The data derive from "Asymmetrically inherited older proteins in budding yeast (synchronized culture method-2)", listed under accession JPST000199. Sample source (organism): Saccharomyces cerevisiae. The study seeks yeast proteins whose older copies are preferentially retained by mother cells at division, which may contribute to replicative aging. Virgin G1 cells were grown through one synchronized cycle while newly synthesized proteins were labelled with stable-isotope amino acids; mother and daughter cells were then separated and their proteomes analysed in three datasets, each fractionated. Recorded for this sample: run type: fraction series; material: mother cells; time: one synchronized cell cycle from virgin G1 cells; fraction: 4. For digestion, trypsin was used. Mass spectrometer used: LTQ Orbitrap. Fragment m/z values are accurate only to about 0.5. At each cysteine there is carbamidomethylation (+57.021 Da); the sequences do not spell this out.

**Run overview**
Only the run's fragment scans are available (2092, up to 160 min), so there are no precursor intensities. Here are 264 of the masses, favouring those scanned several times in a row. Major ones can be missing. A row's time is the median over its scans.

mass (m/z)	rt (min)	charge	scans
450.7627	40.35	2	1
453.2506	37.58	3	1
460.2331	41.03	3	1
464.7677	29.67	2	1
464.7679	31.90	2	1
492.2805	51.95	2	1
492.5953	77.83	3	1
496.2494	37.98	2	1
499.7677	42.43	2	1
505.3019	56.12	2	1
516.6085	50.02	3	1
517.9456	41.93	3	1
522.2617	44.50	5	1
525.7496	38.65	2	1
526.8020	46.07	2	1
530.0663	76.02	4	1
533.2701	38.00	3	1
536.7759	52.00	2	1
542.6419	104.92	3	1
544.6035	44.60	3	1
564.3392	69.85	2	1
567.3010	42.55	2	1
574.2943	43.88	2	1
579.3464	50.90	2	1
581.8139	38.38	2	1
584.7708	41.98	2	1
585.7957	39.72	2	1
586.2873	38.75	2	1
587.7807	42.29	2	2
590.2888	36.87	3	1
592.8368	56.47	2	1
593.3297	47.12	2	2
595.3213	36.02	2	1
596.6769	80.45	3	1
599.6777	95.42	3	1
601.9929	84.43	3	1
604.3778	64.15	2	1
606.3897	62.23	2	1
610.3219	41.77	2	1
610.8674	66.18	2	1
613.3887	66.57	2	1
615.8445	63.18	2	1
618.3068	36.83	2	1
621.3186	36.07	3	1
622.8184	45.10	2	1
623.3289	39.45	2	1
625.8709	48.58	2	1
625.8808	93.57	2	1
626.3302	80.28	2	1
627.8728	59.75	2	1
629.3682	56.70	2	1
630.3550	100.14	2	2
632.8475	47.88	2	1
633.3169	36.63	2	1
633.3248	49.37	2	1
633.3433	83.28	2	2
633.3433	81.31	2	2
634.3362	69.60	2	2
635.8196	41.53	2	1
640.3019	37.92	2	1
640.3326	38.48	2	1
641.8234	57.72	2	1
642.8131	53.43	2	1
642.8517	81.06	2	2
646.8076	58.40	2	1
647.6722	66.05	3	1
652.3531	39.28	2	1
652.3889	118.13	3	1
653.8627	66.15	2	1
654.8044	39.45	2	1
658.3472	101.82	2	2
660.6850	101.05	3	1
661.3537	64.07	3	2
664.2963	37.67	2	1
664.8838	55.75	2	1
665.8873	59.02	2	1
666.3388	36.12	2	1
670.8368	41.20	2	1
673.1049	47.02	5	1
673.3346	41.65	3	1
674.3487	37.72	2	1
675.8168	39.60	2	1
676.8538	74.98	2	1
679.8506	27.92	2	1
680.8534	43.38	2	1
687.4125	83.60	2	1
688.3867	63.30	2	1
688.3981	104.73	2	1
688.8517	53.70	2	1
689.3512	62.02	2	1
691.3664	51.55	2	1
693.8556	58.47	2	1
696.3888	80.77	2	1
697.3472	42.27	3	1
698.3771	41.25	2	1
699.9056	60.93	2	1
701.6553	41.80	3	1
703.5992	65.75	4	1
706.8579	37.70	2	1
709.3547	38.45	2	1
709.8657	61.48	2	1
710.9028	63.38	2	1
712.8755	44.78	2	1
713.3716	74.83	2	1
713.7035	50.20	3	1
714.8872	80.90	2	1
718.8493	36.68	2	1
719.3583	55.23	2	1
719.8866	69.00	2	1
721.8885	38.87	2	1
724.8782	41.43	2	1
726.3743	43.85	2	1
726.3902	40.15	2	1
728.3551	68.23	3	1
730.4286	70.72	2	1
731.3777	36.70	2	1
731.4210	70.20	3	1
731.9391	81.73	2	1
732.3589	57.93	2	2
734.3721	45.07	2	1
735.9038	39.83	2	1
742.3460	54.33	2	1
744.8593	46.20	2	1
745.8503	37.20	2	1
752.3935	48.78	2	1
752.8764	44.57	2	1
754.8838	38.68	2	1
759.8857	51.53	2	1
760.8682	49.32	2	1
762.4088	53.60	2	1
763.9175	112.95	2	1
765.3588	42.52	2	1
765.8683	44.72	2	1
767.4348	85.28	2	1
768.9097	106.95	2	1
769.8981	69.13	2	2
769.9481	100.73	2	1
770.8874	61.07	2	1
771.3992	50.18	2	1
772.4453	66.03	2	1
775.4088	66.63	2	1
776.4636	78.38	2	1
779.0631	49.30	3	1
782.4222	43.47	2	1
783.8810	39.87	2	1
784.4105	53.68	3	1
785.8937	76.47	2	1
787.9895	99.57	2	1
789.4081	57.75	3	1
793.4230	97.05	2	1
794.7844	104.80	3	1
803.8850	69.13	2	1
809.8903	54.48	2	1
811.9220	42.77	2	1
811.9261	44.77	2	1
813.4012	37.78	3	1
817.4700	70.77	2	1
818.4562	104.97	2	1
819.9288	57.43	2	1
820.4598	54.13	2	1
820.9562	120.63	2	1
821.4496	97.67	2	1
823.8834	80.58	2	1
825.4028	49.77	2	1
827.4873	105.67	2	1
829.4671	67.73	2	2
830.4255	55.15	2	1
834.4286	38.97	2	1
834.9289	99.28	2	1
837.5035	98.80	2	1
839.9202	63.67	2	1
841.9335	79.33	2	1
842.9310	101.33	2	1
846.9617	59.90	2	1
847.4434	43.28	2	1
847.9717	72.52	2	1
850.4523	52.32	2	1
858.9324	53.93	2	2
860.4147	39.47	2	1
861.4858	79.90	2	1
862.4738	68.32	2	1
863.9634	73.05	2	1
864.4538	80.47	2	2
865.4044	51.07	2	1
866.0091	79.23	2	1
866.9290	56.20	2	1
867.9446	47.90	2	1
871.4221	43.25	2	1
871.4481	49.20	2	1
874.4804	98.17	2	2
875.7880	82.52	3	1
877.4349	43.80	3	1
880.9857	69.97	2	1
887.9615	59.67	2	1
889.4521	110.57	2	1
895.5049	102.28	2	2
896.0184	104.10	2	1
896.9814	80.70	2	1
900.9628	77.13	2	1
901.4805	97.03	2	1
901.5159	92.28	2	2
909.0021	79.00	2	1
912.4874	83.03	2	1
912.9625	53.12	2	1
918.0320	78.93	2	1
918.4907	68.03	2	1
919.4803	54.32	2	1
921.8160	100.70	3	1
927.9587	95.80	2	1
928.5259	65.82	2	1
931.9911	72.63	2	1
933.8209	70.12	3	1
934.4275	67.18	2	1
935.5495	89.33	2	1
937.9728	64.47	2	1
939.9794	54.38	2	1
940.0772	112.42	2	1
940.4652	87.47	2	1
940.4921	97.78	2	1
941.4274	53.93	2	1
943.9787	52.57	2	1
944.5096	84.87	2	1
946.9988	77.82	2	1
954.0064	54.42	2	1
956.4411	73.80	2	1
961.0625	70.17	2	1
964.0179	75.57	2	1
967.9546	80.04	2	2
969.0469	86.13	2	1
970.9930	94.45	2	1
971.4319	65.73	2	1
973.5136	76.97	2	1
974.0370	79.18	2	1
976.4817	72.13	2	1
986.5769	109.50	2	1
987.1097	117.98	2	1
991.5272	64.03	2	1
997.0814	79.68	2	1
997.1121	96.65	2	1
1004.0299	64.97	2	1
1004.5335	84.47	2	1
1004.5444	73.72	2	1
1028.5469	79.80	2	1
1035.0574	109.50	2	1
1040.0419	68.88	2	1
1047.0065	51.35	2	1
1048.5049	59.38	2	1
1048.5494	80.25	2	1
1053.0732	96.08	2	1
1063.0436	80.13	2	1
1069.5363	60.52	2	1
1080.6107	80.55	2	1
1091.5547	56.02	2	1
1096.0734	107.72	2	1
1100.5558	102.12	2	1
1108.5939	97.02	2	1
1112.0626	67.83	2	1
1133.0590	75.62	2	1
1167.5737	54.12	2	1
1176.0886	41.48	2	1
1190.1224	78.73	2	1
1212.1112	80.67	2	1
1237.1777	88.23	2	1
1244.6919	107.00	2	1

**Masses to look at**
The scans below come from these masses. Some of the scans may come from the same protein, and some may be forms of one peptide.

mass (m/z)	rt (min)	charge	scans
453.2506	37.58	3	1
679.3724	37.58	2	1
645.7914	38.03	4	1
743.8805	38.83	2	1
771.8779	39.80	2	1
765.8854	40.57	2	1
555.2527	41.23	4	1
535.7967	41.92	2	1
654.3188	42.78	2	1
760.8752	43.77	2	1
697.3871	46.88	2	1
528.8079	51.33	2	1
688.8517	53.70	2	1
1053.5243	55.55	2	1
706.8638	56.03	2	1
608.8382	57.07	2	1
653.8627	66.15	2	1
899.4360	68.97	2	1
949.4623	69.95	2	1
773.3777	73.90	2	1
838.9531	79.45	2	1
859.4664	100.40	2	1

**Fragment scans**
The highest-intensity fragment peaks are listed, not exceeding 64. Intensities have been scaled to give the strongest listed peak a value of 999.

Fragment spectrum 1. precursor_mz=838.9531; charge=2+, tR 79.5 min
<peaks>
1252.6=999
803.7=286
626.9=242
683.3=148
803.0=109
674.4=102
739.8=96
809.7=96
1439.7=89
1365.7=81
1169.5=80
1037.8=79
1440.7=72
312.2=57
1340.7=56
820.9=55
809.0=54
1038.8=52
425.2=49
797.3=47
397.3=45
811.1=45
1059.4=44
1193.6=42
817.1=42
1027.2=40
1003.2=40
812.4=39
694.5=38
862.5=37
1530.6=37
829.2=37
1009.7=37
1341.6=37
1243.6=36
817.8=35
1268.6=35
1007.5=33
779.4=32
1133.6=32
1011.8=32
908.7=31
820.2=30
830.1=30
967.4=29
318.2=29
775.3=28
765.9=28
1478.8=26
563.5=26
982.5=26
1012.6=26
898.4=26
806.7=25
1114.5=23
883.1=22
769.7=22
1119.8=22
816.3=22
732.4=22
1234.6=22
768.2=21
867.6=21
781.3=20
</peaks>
Proposed peptide: VVLLPQESTFETWK
Posterior probability: 0.99
Source protein: Phosphopantetheine adenylyltransferase (CAB4, P53332)
Matched peaks:
312.2  b3
397.3  a4
425.2  b4
626.9  y10^2+
674.4  y11-H2O^2+
683.3  y11^2+
739.8  y12^2+
779.4  b7
898.4  y7
967.4  b9
1114.5  b10
1234.6  y10-H2O
1243.6  b11
1252.6  y10
1365.7  y11
1478.8  y12

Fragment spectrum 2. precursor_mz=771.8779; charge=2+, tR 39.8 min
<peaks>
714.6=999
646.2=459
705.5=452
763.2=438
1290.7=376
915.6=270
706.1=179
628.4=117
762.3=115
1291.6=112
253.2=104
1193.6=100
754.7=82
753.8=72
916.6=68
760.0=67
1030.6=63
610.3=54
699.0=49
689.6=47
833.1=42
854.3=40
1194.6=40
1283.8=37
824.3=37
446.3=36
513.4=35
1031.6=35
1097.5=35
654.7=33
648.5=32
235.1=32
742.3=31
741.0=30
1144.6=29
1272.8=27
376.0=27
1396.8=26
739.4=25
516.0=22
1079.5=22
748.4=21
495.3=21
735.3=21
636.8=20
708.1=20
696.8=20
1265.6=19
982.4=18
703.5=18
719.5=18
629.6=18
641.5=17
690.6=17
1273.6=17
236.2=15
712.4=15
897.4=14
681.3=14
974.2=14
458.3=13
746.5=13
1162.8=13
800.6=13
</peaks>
Proposed peptide: DHPYDPEKDSVLK
Posterior probability: 0.99
Source protein: V-type proton ATPase subunit F (VMA7, P39111)
Matched peaks:
235.1  b2-H2O
253.2  b2
446.3  y4
495.3  b4-H2O
513.4  b4
516.0  y9^2+
610.3  b5-H2O
628.4  b5
629.6  b5 isotope
646.2  y11^2+
689.6  y6
690.6  y6 isotope
705.5  y12-H2O^2+
714.6  y12^2+
763.2  parent-H2O^2+
854.3  b7
915.6  y8
916.6  y8 isotope
1030.6  y9
1031.6  y9 isotope
1079.5  b9-H2O
1097.5  b9
1193.6  y10
1194.6  y10 isotope
1272.8  y11-H2O
1283.8  b11
1290.7  y11
1291.6  y11 isotope
1396.8  b12

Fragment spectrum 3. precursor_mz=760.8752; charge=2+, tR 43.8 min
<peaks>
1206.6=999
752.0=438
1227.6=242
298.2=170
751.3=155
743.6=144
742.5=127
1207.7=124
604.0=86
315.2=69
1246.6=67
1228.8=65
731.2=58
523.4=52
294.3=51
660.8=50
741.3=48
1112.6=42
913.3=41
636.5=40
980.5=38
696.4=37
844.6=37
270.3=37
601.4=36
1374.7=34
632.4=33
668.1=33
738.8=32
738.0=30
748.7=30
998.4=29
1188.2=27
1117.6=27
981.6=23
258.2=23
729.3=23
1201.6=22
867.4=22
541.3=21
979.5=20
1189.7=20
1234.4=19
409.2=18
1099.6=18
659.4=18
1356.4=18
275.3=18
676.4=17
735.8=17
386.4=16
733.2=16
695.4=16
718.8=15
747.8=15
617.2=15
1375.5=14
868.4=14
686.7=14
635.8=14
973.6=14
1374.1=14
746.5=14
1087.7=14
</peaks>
Proposed peptide: WKPEQENTVDFK
Posterior probability: 0.99
Source protein: mRNA-capping enzyme subunit alpha (CEG1, Q01159)
Matched peaks:
294.3  y2
298.2  b2-NH3
315.2  b2
409.2  y3
523.4  b4-H2O
541.3  b4
604.0  y10^2+
668.1  y11^2+
752.0  parent-H2O^2+
980.5  y8
981.6  y8 isotope
1112.6  b9
1206.6  y10
1207.7  y10 isotope
1227.6  b10
1228.8  b10 isotope
1374.7  b11

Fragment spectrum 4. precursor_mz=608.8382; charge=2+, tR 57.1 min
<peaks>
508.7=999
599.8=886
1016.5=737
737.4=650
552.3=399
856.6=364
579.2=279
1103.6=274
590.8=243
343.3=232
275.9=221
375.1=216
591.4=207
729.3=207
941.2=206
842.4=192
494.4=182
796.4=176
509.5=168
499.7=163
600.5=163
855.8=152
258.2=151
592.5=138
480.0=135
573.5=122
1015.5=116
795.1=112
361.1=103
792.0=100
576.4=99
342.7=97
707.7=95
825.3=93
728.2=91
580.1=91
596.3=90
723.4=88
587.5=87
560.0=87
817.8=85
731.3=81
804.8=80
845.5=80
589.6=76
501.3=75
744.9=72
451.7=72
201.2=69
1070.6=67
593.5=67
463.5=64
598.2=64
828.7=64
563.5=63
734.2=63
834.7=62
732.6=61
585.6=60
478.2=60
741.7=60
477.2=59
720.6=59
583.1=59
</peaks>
Proposed peptide: TRGASQVAAVEK
Posterior probability: 0.65
Source protein: DNA repair protein RAD1 (RAD1, P06777), if the peptide is right
Matched peaks:
258.2  b2
275.9  y2
375.1  y3
451.7  y9^2+
583.1  b6-H2O
598.2  y6-H2O
599.8  parent-H2O^2+
825.3  b9-NH3
842.4  b9
1070.6  b11

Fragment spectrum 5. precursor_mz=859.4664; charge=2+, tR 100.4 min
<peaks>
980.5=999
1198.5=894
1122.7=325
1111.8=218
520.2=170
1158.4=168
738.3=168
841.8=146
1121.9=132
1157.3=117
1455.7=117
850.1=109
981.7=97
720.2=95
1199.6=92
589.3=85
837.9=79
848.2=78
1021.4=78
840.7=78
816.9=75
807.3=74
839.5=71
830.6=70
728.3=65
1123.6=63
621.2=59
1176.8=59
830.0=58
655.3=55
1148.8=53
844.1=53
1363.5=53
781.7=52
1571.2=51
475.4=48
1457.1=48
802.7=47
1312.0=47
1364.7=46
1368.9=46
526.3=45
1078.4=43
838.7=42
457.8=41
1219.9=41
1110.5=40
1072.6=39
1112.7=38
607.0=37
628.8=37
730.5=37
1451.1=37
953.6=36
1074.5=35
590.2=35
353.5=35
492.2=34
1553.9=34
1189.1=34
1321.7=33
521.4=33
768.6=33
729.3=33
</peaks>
Proposed peptide: YVSGISMPIDEFLIK[Label:13C(6)]
Posterior probability: 0.99
Source protein: Sister chromatid cohesion protein DCC1 (DCC1, P25559)
Matched peaks:
492.2  a5
520.2  b5
521.4  b5 isotope
526.3  y4
589.3  b6-H2O
655.3  y5
720.2  b7-H2O
738.3  b7
850.1  parent-H2O^2+
980.5  y8
981.7  y8 isotope
1111.8  y9
1112.7  y9 isotope
1198.5  y10
1199.6  y10 isotope
1368.9  y12
1455.7  y13

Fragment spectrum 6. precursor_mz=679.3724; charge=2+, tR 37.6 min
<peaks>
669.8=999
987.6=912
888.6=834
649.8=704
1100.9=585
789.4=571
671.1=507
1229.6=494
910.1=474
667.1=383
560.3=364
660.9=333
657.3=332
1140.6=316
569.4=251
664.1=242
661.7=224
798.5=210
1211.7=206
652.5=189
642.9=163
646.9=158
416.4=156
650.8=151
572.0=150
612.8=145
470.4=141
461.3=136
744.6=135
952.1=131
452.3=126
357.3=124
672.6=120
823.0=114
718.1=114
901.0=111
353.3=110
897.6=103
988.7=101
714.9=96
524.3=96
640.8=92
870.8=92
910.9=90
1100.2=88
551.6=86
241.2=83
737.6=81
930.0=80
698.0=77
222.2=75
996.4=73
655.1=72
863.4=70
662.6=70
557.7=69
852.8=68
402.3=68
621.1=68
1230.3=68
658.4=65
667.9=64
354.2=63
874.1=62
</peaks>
Proposed peptide: KEIVVNDVNEAK
Posterior probability: 0.99
Source protein: RuvB-like protein 1 (RVB1, Q03940)
Matched peaks:
241.2  b2-NH3
353.3  b3-H2O
452.3  b4-H2O
461.3  y4
470.4  b4
560.3  y5
569.4  b5
789.4  y7
798.5  b7
888.6  y8
897.6  b8
987.6  y9
988.7  y9 isotope
1100.9  y10
1140.6  b10
1211.7  b11
1229.6  y11

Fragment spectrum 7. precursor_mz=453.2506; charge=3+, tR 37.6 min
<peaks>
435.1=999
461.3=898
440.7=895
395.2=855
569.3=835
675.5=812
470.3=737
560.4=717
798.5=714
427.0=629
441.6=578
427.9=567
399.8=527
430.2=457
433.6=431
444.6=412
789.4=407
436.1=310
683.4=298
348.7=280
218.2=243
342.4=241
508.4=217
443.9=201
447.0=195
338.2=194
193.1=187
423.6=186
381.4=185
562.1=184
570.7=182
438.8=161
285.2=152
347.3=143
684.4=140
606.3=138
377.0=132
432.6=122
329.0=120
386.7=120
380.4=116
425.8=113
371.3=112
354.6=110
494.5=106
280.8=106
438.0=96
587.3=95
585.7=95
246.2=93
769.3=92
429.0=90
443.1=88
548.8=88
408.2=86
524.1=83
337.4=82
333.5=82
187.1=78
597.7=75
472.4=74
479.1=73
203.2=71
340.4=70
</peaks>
Same neutral mass as scan 6, at another charge and at about the same time. The peaks in common include scan 6's b4, b5, b7, y4, y5 and y7.
Proposed peptide: KEIVVNDVNEAK
Posterior probability: 0.99
Source protein: RuvB-like protein 1 (RVB1, Q03940)
Matched peaks:
218.2  y2
280.8  y5^2+
338.2  y6^2+
342.4  b6^2+
347.3  y3
371.3  b3
395.2  y7^2+
399.8  b7^2+
444.6  y8^2+
461.3  y4
470.3  b4
494.5  y9^2+
560.4  y5
569.3  b5
606.3  b11^2+ or y11-H2O^2+
675.5  y6
683.4  b6
684.4  b6 isotope
789.4  y7
798.5  b7

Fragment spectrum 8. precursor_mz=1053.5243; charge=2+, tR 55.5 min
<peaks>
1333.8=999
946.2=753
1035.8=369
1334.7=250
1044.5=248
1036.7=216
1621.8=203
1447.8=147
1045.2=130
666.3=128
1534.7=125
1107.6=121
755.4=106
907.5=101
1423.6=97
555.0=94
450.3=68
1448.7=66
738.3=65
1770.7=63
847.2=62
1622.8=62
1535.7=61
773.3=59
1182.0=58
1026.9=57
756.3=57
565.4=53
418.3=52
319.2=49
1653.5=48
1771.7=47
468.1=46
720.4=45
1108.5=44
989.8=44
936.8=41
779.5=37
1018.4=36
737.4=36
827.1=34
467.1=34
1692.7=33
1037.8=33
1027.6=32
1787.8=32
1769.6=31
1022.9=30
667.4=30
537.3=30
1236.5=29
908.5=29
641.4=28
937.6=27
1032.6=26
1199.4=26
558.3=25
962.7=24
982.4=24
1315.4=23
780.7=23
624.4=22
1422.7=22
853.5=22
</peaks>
Proposed peptide: QSPTASSNPEAEQITFVTAK
Posterior probability: 0.99
Source protein: DNA repair and recombination protein RAD52 (RAD52, P06778)
Matched peaks:
319.2  y3
418.3  y4
467.1  b5-H2O
468.1  b5-NH3
565.4  y5
641.4  b7-H2O
666.3  y6
755.4  b8-H2O
773.3  b8
779.5  y7
780.7  y7 isotope
853.5  b9-NH3
907.5  y8
908.5  y8 isotope
946.2  y18^2+
982.4  b10-NH3
1044.5  parent-H2O^2+
1045.2  parent-NH3^2+
1107.6  y10
1108.5  y10 isotope
1199.4  b12
1333.8  y12
1334.7  y12 isotope
1422.7  b14-H2O
1423.6  b14-NH3
1447.8  y13
1448.7  y13 isotope
1534.7  y14
1535.7  y14 isotope
1621.8  y15
1622.8  y15 isotope
1770.7  b17-NH3
1771.7  b17-NH3 isotope
1787.8  b17

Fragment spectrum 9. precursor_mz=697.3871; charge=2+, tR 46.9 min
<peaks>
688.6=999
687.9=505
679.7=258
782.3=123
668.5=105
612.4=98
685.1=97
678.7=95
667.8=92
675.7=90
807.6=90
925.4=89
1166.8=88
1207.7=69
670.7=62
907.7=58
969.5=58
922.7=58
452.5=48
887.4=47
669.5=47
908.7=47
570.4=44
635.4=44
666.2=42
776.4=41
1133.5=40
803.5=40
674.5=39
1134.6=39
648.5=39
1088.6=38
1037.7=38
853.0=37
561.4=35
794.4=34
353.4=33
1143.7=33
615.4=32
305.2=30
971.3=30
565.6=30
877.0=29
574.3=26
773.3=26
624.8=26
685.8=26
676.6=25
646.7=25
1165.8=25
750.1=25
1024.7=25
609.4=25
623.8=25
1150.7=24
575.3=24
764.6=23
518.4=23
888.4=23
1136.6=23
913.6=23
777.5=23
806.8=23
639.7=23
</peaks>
Proposed peptide: QVEETGANIVLSK[Label:13C(6)]
Posterior probability: 0.99
Source protein: T-complex protein 1 subunit eta (CCT7, P42943)
Matched peaks:
353.4  y3
452.5  y4
565.6  y5
570.4  b5-NH3
679.7  y6
688.6  parent-H2O^2+
807.6  y8
925.4  b9-NH3
1024.7  b10-NH3
1037.7  y10
1136.6  b11-H2O
1166.8  y11

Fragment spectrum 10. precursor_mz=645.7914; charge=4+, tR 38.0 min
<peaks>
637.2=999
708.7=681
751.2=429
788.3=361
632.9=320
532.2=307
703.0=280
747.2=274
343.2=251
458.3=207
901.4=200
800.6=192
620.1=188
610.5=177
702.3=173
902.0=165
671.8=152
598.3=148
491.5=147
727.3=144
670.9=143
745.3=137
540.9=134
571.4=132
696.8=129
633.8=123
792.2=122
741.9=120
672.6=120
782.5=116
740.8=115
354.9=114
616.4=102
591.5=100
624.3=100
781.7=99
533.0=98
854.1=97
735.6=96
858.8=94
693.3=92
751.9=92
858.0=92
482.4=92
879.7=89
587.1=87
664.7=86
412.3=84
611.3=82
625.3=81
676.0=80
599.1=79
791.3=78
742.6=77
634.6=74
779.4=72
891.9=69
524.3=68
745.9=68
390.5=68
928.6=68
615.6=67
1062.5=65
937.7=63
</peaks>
Proposed peptide: SNQKPSHSDEQFDQEDHIDAPR
Posterior probability: 0.99
Source protein: Target of rapamycin complex 1 subunit TCO89 (TCO89, Q08921)
Matched peaks:
343.2  y3
354.9  y6^2+
412.3  y7^2+
458.3  y4 or b4
491.5  b9^2+
540.9  y9^2+
571.4  y5
598.3  y10^2+
620.1  b11^2+
624.3  b6-H2O
671.8  y11^2+
693.3  b12^2+
708.7  y18^3+ or b18^3+
751.2  b13^2+ or y19^3+
779.4  b7
791.3  y13-H2O^2+
800.6  y13^2+
858.0  y14^2+
879.7  b15^2+
901.4  y15^2+

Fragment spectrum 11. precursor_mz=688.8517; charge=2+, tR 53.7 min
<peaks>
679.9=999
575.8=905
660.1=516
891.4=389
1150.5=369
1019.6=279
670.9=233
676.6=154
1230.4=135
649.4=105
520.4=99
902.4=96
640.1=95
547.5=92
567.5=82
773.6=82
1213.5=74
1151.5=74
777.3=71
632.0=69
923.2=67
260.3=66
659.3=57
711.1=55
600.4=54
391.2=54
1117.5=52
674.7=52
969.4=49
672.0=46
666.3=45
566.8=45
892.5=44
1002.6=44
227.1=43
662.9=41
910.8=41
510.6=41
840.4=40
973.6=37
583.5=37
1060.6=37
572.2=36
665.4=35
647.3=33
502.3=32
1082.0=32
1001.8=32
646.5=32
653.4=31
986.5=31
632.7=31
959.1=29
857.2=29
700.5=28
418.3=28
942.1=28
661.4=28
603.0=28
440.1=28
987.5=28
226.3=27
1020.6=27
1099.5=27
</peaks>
Proposed peptide: LLMQNQEEMLK
Posterior probability: 0.99
Source protein: ADP,ATP carrier protein 1 (AAC1, P04710)
Matched peaks:
227.1  b2
260.3  y2
391.2  y3
502.3  y4-H2O
520.4  y4
575.8  y9^2+
600.4  b5
649.4  y5
679.9  parent-H2O^2+
777.3  y6
840.4  b7-NH3
891.4  y7
892.5  y7 isotope
969.4  b8-NH3
986.5  b8
1002.6  y8-NH3
1019.6  y8
1020.6  y8 isotope
1099.5  b9-H2O
1117.5  b9
1150.5  y9
1151.5  y9 isotope

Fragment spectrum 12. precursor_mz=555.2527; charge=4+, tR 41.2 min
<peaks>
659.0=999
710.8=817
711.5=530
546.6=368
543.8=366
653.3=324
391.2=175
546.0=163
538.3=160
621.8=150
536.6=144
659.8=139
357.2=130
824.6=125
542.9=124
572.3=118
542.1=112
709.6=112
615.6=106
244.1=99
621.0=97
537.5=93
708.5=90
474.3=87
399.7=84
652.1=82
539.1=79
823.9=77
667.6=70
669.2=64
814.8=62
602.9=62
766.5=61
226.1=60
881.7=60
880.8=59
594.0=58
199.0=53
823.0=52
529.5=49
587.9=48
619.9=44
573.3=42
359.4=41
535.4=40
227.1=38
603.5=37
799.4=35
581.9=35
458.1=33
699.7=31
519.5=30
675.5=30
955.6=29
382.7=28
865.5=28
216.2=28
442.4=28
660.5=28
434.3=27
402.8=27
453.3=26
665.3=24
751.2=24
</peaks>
Proposed peptide: NEITNPESEEPCHLHYDK[Label:13C(6)]
Posterior probability: 0.99
Source protein: S-methyl-5'-thioadenosine phosphorylase (MEU1, Q07938)
Matched peaks:
226.1  b2-H2O
244.1  b2
357.2  b3
399.7  b7^2+
474.3  y11^3+
538.3  y8^2+
572.3  b5 or b10^2+
602.9  y9^2+
621.0  b11^2+
710.8  y11^2+
823.9  y13^2+

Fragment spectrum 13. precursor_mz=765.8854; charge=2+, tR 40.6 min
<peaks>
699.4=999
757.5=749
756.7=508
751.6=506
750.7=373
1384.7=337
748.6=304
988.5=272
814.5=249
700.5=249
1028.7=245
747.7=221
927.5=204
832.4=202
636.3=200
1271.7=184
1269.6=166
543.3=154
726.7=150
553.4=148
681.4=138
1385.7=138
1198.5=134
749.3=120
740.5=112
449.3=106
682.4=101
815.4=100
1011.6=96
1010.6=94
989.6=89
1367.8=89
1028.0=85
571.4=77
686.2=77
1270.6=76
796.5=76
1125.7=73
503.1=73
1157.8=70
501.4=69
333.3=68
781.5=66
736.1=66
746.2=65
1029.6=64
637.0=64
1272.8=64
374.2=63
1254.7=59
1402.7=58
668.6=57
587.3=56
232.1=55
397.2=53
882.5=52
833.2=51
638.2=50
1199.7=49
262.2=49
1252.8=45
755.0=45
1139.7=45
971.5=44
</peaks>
Proposed peptide: CVNETLDRPLADK
Posterior probability: 0.99
Source protein: rDNA transcriptional regulator POL5 (POL5, P39985)
Matched peaks:
232.1  a2
262.2  y2
333.3  y3
374.2  b3
503.1  b4
543.3  y5
587.3  b5-NH3
636.3  y11^2+
681.4  y6-H2O
699.4  y6
700.5  y6 isotope
756.7  parent-H2O^2+
796.5  y7-H2O
814.5  y7
832.4  b7
833.2  b7 isotope
927.5  y8
971.5  b8-NH3
988.5  b8
989.6  b8 isotope
1010.6  y9-H2O
1011.6  y9-NH3
1028.7  y9
1029.6  y9 isotope
1139.7  y10-H2O
1198.5  b10
1199.7  b10 isotope
1254.7  y11-NH3
1269.6  b11
1270.6  b11 isotope
1271.7  y11
1272.8  y11 isotope
1384.7  b12
1385.7  b12 isotope

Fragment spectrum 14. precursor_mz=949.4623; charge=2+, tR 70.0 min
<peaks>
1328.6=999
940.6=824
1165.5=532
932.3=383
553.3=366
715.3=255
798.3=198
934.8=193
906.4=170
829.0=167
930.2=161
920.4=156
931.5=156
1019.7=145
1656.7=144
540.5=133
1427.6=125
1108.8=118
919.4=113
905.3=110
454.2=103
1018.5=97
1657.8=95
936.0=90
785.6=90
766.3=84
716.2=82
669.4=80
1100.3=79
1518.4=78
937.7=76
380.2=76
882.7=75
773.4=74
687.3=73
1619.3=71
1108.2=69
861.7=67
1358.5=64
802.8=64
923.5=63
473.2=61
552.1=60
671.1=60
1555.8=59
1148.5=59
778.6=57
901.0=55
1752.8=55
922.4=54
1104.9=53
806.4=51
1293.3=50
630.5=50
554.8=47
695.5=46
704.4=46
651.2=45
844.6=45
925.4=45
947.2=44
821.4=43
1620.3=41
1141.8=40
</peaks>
Proposed peptide: QITQVYGFYEECLNK[Label:13C(6)]
Posterior probability: 0.99
Source protein: Serine/threonine-protein phosphatase PP1-1 (SIT4, P20604)
Matched peaks:
380.2  y3
454.2  b4-NH3
540.5  y4
552.1  b5-H2O
553.3  b5-NH3
554.8  y8^2+
669.4  y5
715.3  b6-H2O
773.4  b7-NH3
778.6  y12^2+
798.3  y6
829.0  y13^2+
919.4  b8-H2O
920.4  b8-NH3
937.7  b8
940.6  parent-H2O^2+
1108.8  y8
1148.5  y9-NH3
1165.5  y9
1328.6  y10
1358.5  b11
1427.6  y11
1555.8  y12
1656.7  y13
1657.8  y13 isotope
1752.8  y14-NH3

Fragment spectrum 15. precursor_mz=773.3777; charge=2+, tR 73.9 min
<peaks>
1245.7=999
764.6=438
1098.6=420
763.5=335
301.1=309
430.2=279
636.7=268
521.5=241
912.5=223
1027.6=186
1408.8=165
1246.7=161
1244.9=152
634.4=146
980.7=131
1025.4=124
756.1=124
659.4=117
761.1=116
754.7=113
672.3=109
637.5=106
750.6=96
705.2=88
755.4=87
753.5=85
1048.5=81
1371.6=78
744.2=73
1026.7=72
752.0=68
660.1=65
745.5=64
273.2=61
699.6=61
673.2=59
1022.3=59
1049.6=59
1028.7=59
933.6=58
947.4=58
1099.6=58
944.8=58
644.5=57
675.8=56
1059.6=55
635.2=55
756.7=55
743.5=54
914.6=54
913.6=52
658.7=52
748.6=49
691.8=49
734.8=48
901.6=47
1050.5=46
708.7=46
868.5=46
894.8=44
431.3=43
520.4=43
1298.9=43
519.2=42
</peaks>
Proposed peptide: HYFADEFDNLIR[Label:13C(6)]
Posterior probability: 0.99
Source protein: Midasin (MDN1, Q12019)
Matched peaks:
273.2  a2
301.1  b2
430.2  b3-H2O
431.3  b3-H2O isotope
519.2  b4
521.5  y4
634.4  b5
635.2  b5 isotope
636.7  y5
637.5  y5 isotope
705.2  y11^2+
745.5  b6-H2O
763.5  b6
764.6  parent-H2O^2+
912.5  y7
913.6  y7 isotope
1025.4  b8
1027.6  y8
1028.7  y8 isotope
1098.6  y9
1099.6  y9 isotope
1245.7  y10
1246.7  y10 isotope
1408.8  y11

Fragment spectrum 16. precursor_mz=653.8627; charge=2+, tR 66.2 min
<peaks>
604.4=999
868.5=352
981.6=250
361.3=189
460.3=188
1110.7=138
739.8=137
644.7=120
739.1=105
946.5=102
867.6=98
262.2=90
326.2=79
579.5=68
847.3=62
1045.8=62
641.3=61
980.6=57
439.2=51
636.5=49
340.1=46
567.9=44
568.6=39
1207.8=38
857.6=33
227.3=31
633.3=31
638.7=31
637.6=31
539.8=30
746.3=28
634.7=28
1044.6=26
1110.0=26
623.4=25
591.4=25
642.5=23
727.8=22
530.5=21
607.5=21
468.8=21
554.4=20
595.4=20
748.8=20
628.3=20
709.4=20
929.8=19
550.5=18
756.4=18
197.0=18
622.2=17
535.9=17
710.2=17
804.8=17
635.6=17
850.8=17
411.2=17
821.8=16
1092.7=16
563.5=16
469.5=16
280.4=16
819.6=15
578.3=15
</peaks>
Proposed peptide: VPEIECLVVSR[Label:13C(6)]
Posterior probability: 0.99
Source protein: Phosphopantetheine adenylyltransferase (CAB4, P53332)
Matched peaks:
326.2  b3
361.3  y6-H2O^2+
439.2  b4
579.5  y5
604.4  y10^2+
644.7  parent-H2O^2+
739.8  y6
868.5  y7
981.6  y8
1110.7  y9
1207.8  y10

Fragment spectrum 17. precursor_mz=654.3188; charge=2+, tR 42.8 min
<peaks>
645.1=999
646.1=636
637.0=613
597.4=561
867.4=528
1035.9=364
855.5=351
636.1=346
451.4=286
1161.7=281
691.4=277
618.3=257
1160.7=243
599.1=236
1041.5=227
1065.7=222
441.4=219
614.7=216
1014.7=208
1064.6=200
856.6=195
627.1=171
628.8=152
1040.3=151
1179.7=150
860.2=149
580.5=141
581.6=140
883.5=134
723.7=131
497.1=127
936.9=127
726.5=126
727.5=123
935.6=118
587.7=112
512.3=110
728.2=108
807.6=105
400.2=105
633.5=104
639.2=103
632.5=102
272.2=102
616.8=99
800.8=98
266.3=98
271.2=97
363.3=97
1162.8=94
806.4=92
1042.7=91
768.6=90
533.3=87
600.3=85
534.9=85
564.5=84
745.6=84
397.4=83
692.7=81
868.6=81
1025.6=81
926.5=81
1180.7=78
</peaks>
Proposed peptide: DKEEDHIFFK
Posterior probability: 0.99
Source protein: Nucleoporin NUP84 (NUP84, P52891)
Matched peaks:
441.4  y3
645.1  parent-H2O^2+
691.4  y5
806.4  y6
867.4  b7
868.6  b7 isotope
935.6  y7
1014.7  b8
1064.6  y8
1161.7  b9
1162.8  b9 isotope

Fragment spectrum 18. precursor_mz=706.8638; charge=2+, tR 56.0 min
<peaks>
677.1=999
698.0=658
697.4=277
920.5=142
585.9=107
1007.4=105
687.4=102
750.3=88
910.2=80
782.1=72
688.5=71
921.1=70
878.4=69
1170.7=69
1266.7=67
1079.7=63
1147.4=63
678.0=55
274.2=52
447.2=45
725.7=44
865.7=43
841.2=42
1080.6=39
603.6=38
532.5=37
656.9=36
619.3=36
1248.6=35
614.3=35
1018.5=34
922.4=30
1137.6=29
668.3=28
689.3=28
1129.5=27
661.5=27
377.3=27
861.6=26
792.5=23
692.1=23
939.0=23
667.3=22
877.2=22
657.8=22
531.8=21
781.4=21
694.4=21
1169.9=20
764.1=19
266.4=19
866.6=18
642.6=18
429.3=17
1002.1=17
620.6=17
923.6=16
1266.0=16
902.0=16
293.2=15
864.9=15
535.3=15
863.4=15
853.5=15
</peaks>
Proposed peptide: EIYEQFAHELK[Label:13C(6)]
Posterior probability: 0.99
Source protein: E3 ubiquitin-protein ligase MAG2 (MAG2, Q06436)
Matched peaks:
377.3  y3-H2O
532.5  y4
585.9  y9^2+
698.0  parent-H2O^2+
750.3  y6
863.4  b7-H2O
878.4  y7
1007.4  y8
1018.5  b8
1129.5  b9-H2O
1147.4  b9
1170.7  y9
1266.7  y10-NH3

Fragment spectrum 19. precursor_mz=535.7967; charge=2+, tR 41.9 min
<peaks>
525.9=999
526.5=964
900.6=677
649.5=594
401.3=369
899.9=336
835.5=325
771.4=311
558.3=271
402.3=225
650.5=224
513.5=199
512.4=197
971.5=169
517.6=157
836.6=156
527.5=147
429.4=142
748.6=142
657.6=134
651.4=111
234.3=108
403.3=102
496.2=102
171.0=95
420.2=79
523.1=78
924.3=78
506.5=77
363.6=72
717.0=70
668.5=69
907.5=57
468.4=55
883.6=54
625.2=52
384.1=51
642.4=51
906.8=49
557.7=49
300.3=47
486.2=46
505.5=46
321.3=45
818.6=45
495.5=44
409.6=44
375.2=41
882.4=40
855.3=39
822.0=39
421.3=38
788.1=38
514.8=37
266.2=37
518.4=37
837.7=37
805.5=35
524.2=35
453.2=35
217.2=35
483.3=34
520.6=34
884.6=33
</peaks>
Proposed peptide: VAENVEYLK[Label:13C(6)]
Posterior probability: 0.99
Source protein: Alpha-1,3/1,6-mannosyltransferase ALG2 (ALG2, P43636)
Matched peaks:
171.0  b2
266.2  y2
300.3  b3
429.4  y3
496.2  b5-NH3
513.5  b5
526.5  parent-H2O^2+
558.3  y4
625.2  b6-NH3
642.4  b6
657.6  y5
771.4  y6
805.5  b7
882.4  y7-H2O
883.6  y7-NH3
884.6  y7-NH3 isotope
900.6  y7
971.5  y8

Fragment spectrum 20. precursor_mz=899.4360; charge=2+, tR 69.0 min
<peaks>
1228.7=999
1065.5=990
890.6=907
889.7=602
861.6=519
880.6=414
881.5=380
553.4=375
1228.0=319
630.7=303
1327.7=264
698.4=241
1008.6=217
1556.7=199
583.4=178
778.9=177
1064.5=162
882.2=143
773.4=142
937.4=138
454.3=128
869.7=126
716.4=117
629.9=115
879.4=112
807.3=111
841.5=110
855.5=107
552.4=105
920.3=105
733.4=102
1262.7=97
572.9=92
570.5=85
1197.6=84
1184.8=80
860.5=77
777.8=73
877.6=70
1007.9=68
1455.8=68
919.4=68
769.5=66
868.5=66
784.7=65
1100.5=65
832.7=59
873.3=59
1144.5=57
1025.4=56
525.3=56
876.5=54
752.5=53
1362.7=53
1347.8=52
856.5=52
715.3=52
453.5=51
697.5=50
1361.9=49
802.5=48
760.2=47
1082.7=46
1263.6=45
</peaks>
Proposed peptide: QITQVYGFYDECLR[Label:13C(6)]
Posterior probability: 0.99
Source protein: Serine/threonine-protein phosphatase PP2A-1 catalytic subunit (PPH21, P23594) (or a close relative)
Matched peaks:
453.5  b4-H2O
454.3  y3 or b4-NH3
552.4  b5-H2O
553.4  b5-NH3
570.5  b5
583.4  y4
698.4  y5
715.3  b6-H2O
716.4  b6-NH3
733.4  b6
773.4  b7-NH3
778.9  y12^2+
861.6  y6
890.6  parent-H2O^2+
937.4  b8
1008.6  y7
1065.5  y8
1082.7  b9-H2O
1100.5  b9
1197.6  b10-H2O
1228.7  y9
1327.7  y10
1455.8  y11
1556.7  y12

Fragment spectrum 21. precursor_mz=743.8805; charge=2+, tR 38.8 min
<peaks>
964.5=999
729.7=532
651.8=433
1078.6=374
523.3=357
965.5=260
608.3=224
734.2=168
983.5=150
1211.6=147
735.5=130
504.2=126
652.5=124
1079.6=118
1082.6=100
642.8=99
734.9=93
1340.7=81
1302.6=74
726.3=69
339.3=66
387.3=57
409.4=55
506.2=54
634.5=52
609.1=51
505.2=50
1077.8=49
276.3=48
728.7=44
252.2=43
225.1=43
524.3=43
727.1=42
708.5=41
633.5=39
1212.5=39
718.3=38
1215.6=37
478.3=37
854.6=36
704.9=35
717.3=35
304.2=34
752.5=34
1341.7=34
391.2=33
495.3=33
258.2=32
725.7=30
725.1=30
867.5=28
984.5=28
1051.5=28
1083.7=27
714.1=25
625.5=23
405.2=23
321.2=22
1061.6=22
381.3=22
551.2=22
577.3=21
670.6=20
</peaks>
Proposed peptide: AISHNPDLEVEEK[Label:13C(6)]
Posterior probability: 0.99
Source protein: Essential for maintenance of the cell wall protein 1 (EMW1, P42842)
Matched peaks:
381.3  a4
391.2  b4-H2O
409.4  b4
495.3  a5
506.2  b5-NH3
523.3  b5
524.3  b5 isotope
608.3  y10^2+
642.8  y11-H2O^2+
651.8  y11^2+
708.5  y12^2+
717.3  b7-H2O
718.3  b7-NH3
734.9  parent-H2O^2+
752.5  y6
867.5  y7
964.5  y8
965.5  y8 isotope
1061.6  y9-NH3
1078.6  y9
1079.6  y9 isotope
1215.6  y10
1302.6  y11

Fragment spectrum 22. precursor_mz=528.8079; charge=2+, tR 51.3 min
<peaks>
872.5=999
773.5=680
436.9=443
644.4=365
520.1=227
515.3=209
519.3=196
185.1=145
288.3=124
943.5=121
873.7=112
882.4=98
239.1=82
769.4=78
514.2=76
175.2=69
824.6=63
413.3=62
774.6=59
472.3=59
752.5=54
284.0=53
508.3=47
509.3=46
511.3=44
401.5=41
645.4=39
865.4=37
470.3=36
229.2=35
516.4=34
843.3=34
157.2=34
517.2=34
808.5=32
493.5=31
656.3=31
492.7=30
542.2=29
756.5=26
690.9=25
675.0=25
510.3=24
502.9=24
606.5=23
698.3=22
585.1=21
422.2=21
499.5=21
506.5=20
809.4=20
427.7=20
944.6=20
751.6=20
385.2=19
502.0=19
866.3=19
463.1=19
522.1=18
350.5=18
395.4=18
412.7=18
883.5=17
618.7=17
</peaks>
Proposed peptide: IAVEENIIR
Posterior probability: 0.99
Source protein: Protein kinase C-like 1 (PKC1, P24583)
Matched peaks:
175.2  y1
185.1  b2
288.3  y2
401.5  y3
413.3  b4
436.9  y7^2+
472.3  y8^2+
515.3  y4
516.4  y4 isotope
520.1  parent-H2O^2+
542.2  b5
644.4  y5
645.4  y5 isotope
656.3  b6
752.5  b7-NH3
769.4  b7
773.5  y6
774.6  y6 isotope
865.4  b8-NH3
866.3  b8-NH3 isotope
872.5  y7
873.7  y7 isotope
882.4  b8
883.5  b8 isotope
943.5  y8
944.6  y8 isotope

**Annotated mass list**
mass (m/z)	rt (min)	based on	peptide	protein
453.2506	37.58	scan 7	KEIVVNDVNEAK	RVB1
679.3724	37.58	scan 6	KEIVVNDVNEAK	RVB1
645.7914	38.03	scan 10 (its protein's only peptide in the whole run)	SNQKPSHSDEQFDQEDHIDAPR	TCO89 (rests on one peptide)
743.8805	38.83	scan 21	AISHNPDLEVEEK[Label:13C(6)]	EMW1
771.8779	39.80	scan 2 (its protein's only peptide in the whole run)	DHPYDPEKDSVLK	VMA7 (rests on one peptide)
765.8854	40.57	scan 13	CVNETLDRPLADK	POL5
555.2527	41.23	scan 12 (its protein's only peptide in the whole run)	NEITNPESEEPCHLHYDK[Label:13C(6)]	MEU1 (rests on one peptide)
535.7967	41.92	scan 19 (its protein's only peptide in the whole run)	VAENVEYLK[Label:13C(6)]	ALG2 (rests on one peptide)
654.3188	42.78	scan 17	DKEEDHIFFK	NUP84
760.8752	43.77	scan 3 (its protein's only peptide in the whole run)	WKPEQENTVDFK	CEG1 (rests on one peptide)
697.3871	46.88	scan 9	QVEETGANIVLSK[Label:13C(6)]	CCT7
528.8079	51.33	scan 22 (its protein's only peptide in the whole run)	IAVEENIIR	PKC1 (rests on one peptide)
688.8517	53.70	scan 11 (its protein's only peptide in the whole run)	LLMQNQEEMLK	AAC1 (rests on one peptide)
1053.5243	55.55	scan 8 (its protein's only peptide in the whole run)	QSPTASSNPEAEQITFVTAK	RAD52 (rests on one peptide)
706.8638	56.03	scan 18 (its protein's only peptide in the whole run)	EIYEQFAHELK[Label:13C(6)]	MAG2 (rests on one peptide)
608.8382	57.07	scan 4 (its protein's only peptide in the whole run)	TRGASQVAAVEK (uncertain)	RAD1, if the peptide is right (rests on one peptide)
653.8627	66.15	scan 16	VPEIECLVVSR[Label:13C(6)]	CAB4
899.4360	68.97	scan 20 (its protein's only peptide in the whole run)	QITQVYGFYDECLR[Label:13C(6)]	PPH21 (or a close relative) (rests on one peptide)
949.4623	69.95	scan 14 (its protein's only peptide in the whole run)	QITQVYGFYEECLNK[Label:13C(6)]	SIT4 (rests on one peptide)
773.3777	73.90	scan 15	HYFADEFDNLIR[Label:13C(6)]	MDN1
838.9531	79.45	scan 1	VVLLPQESTFETWK	CAB4
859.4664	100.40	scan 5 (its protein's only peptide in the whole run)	YVSGISMPIDEFLIK[Label:13C(6)]	DCC1 (rests on one peptide)

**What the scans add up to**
- Scans 1 and 16: 2 peptides of Phosphopantetheine adenylyltransferase (CAB4, P53332). These scans cover residues 96-109 and 230-240 of its 305 residues.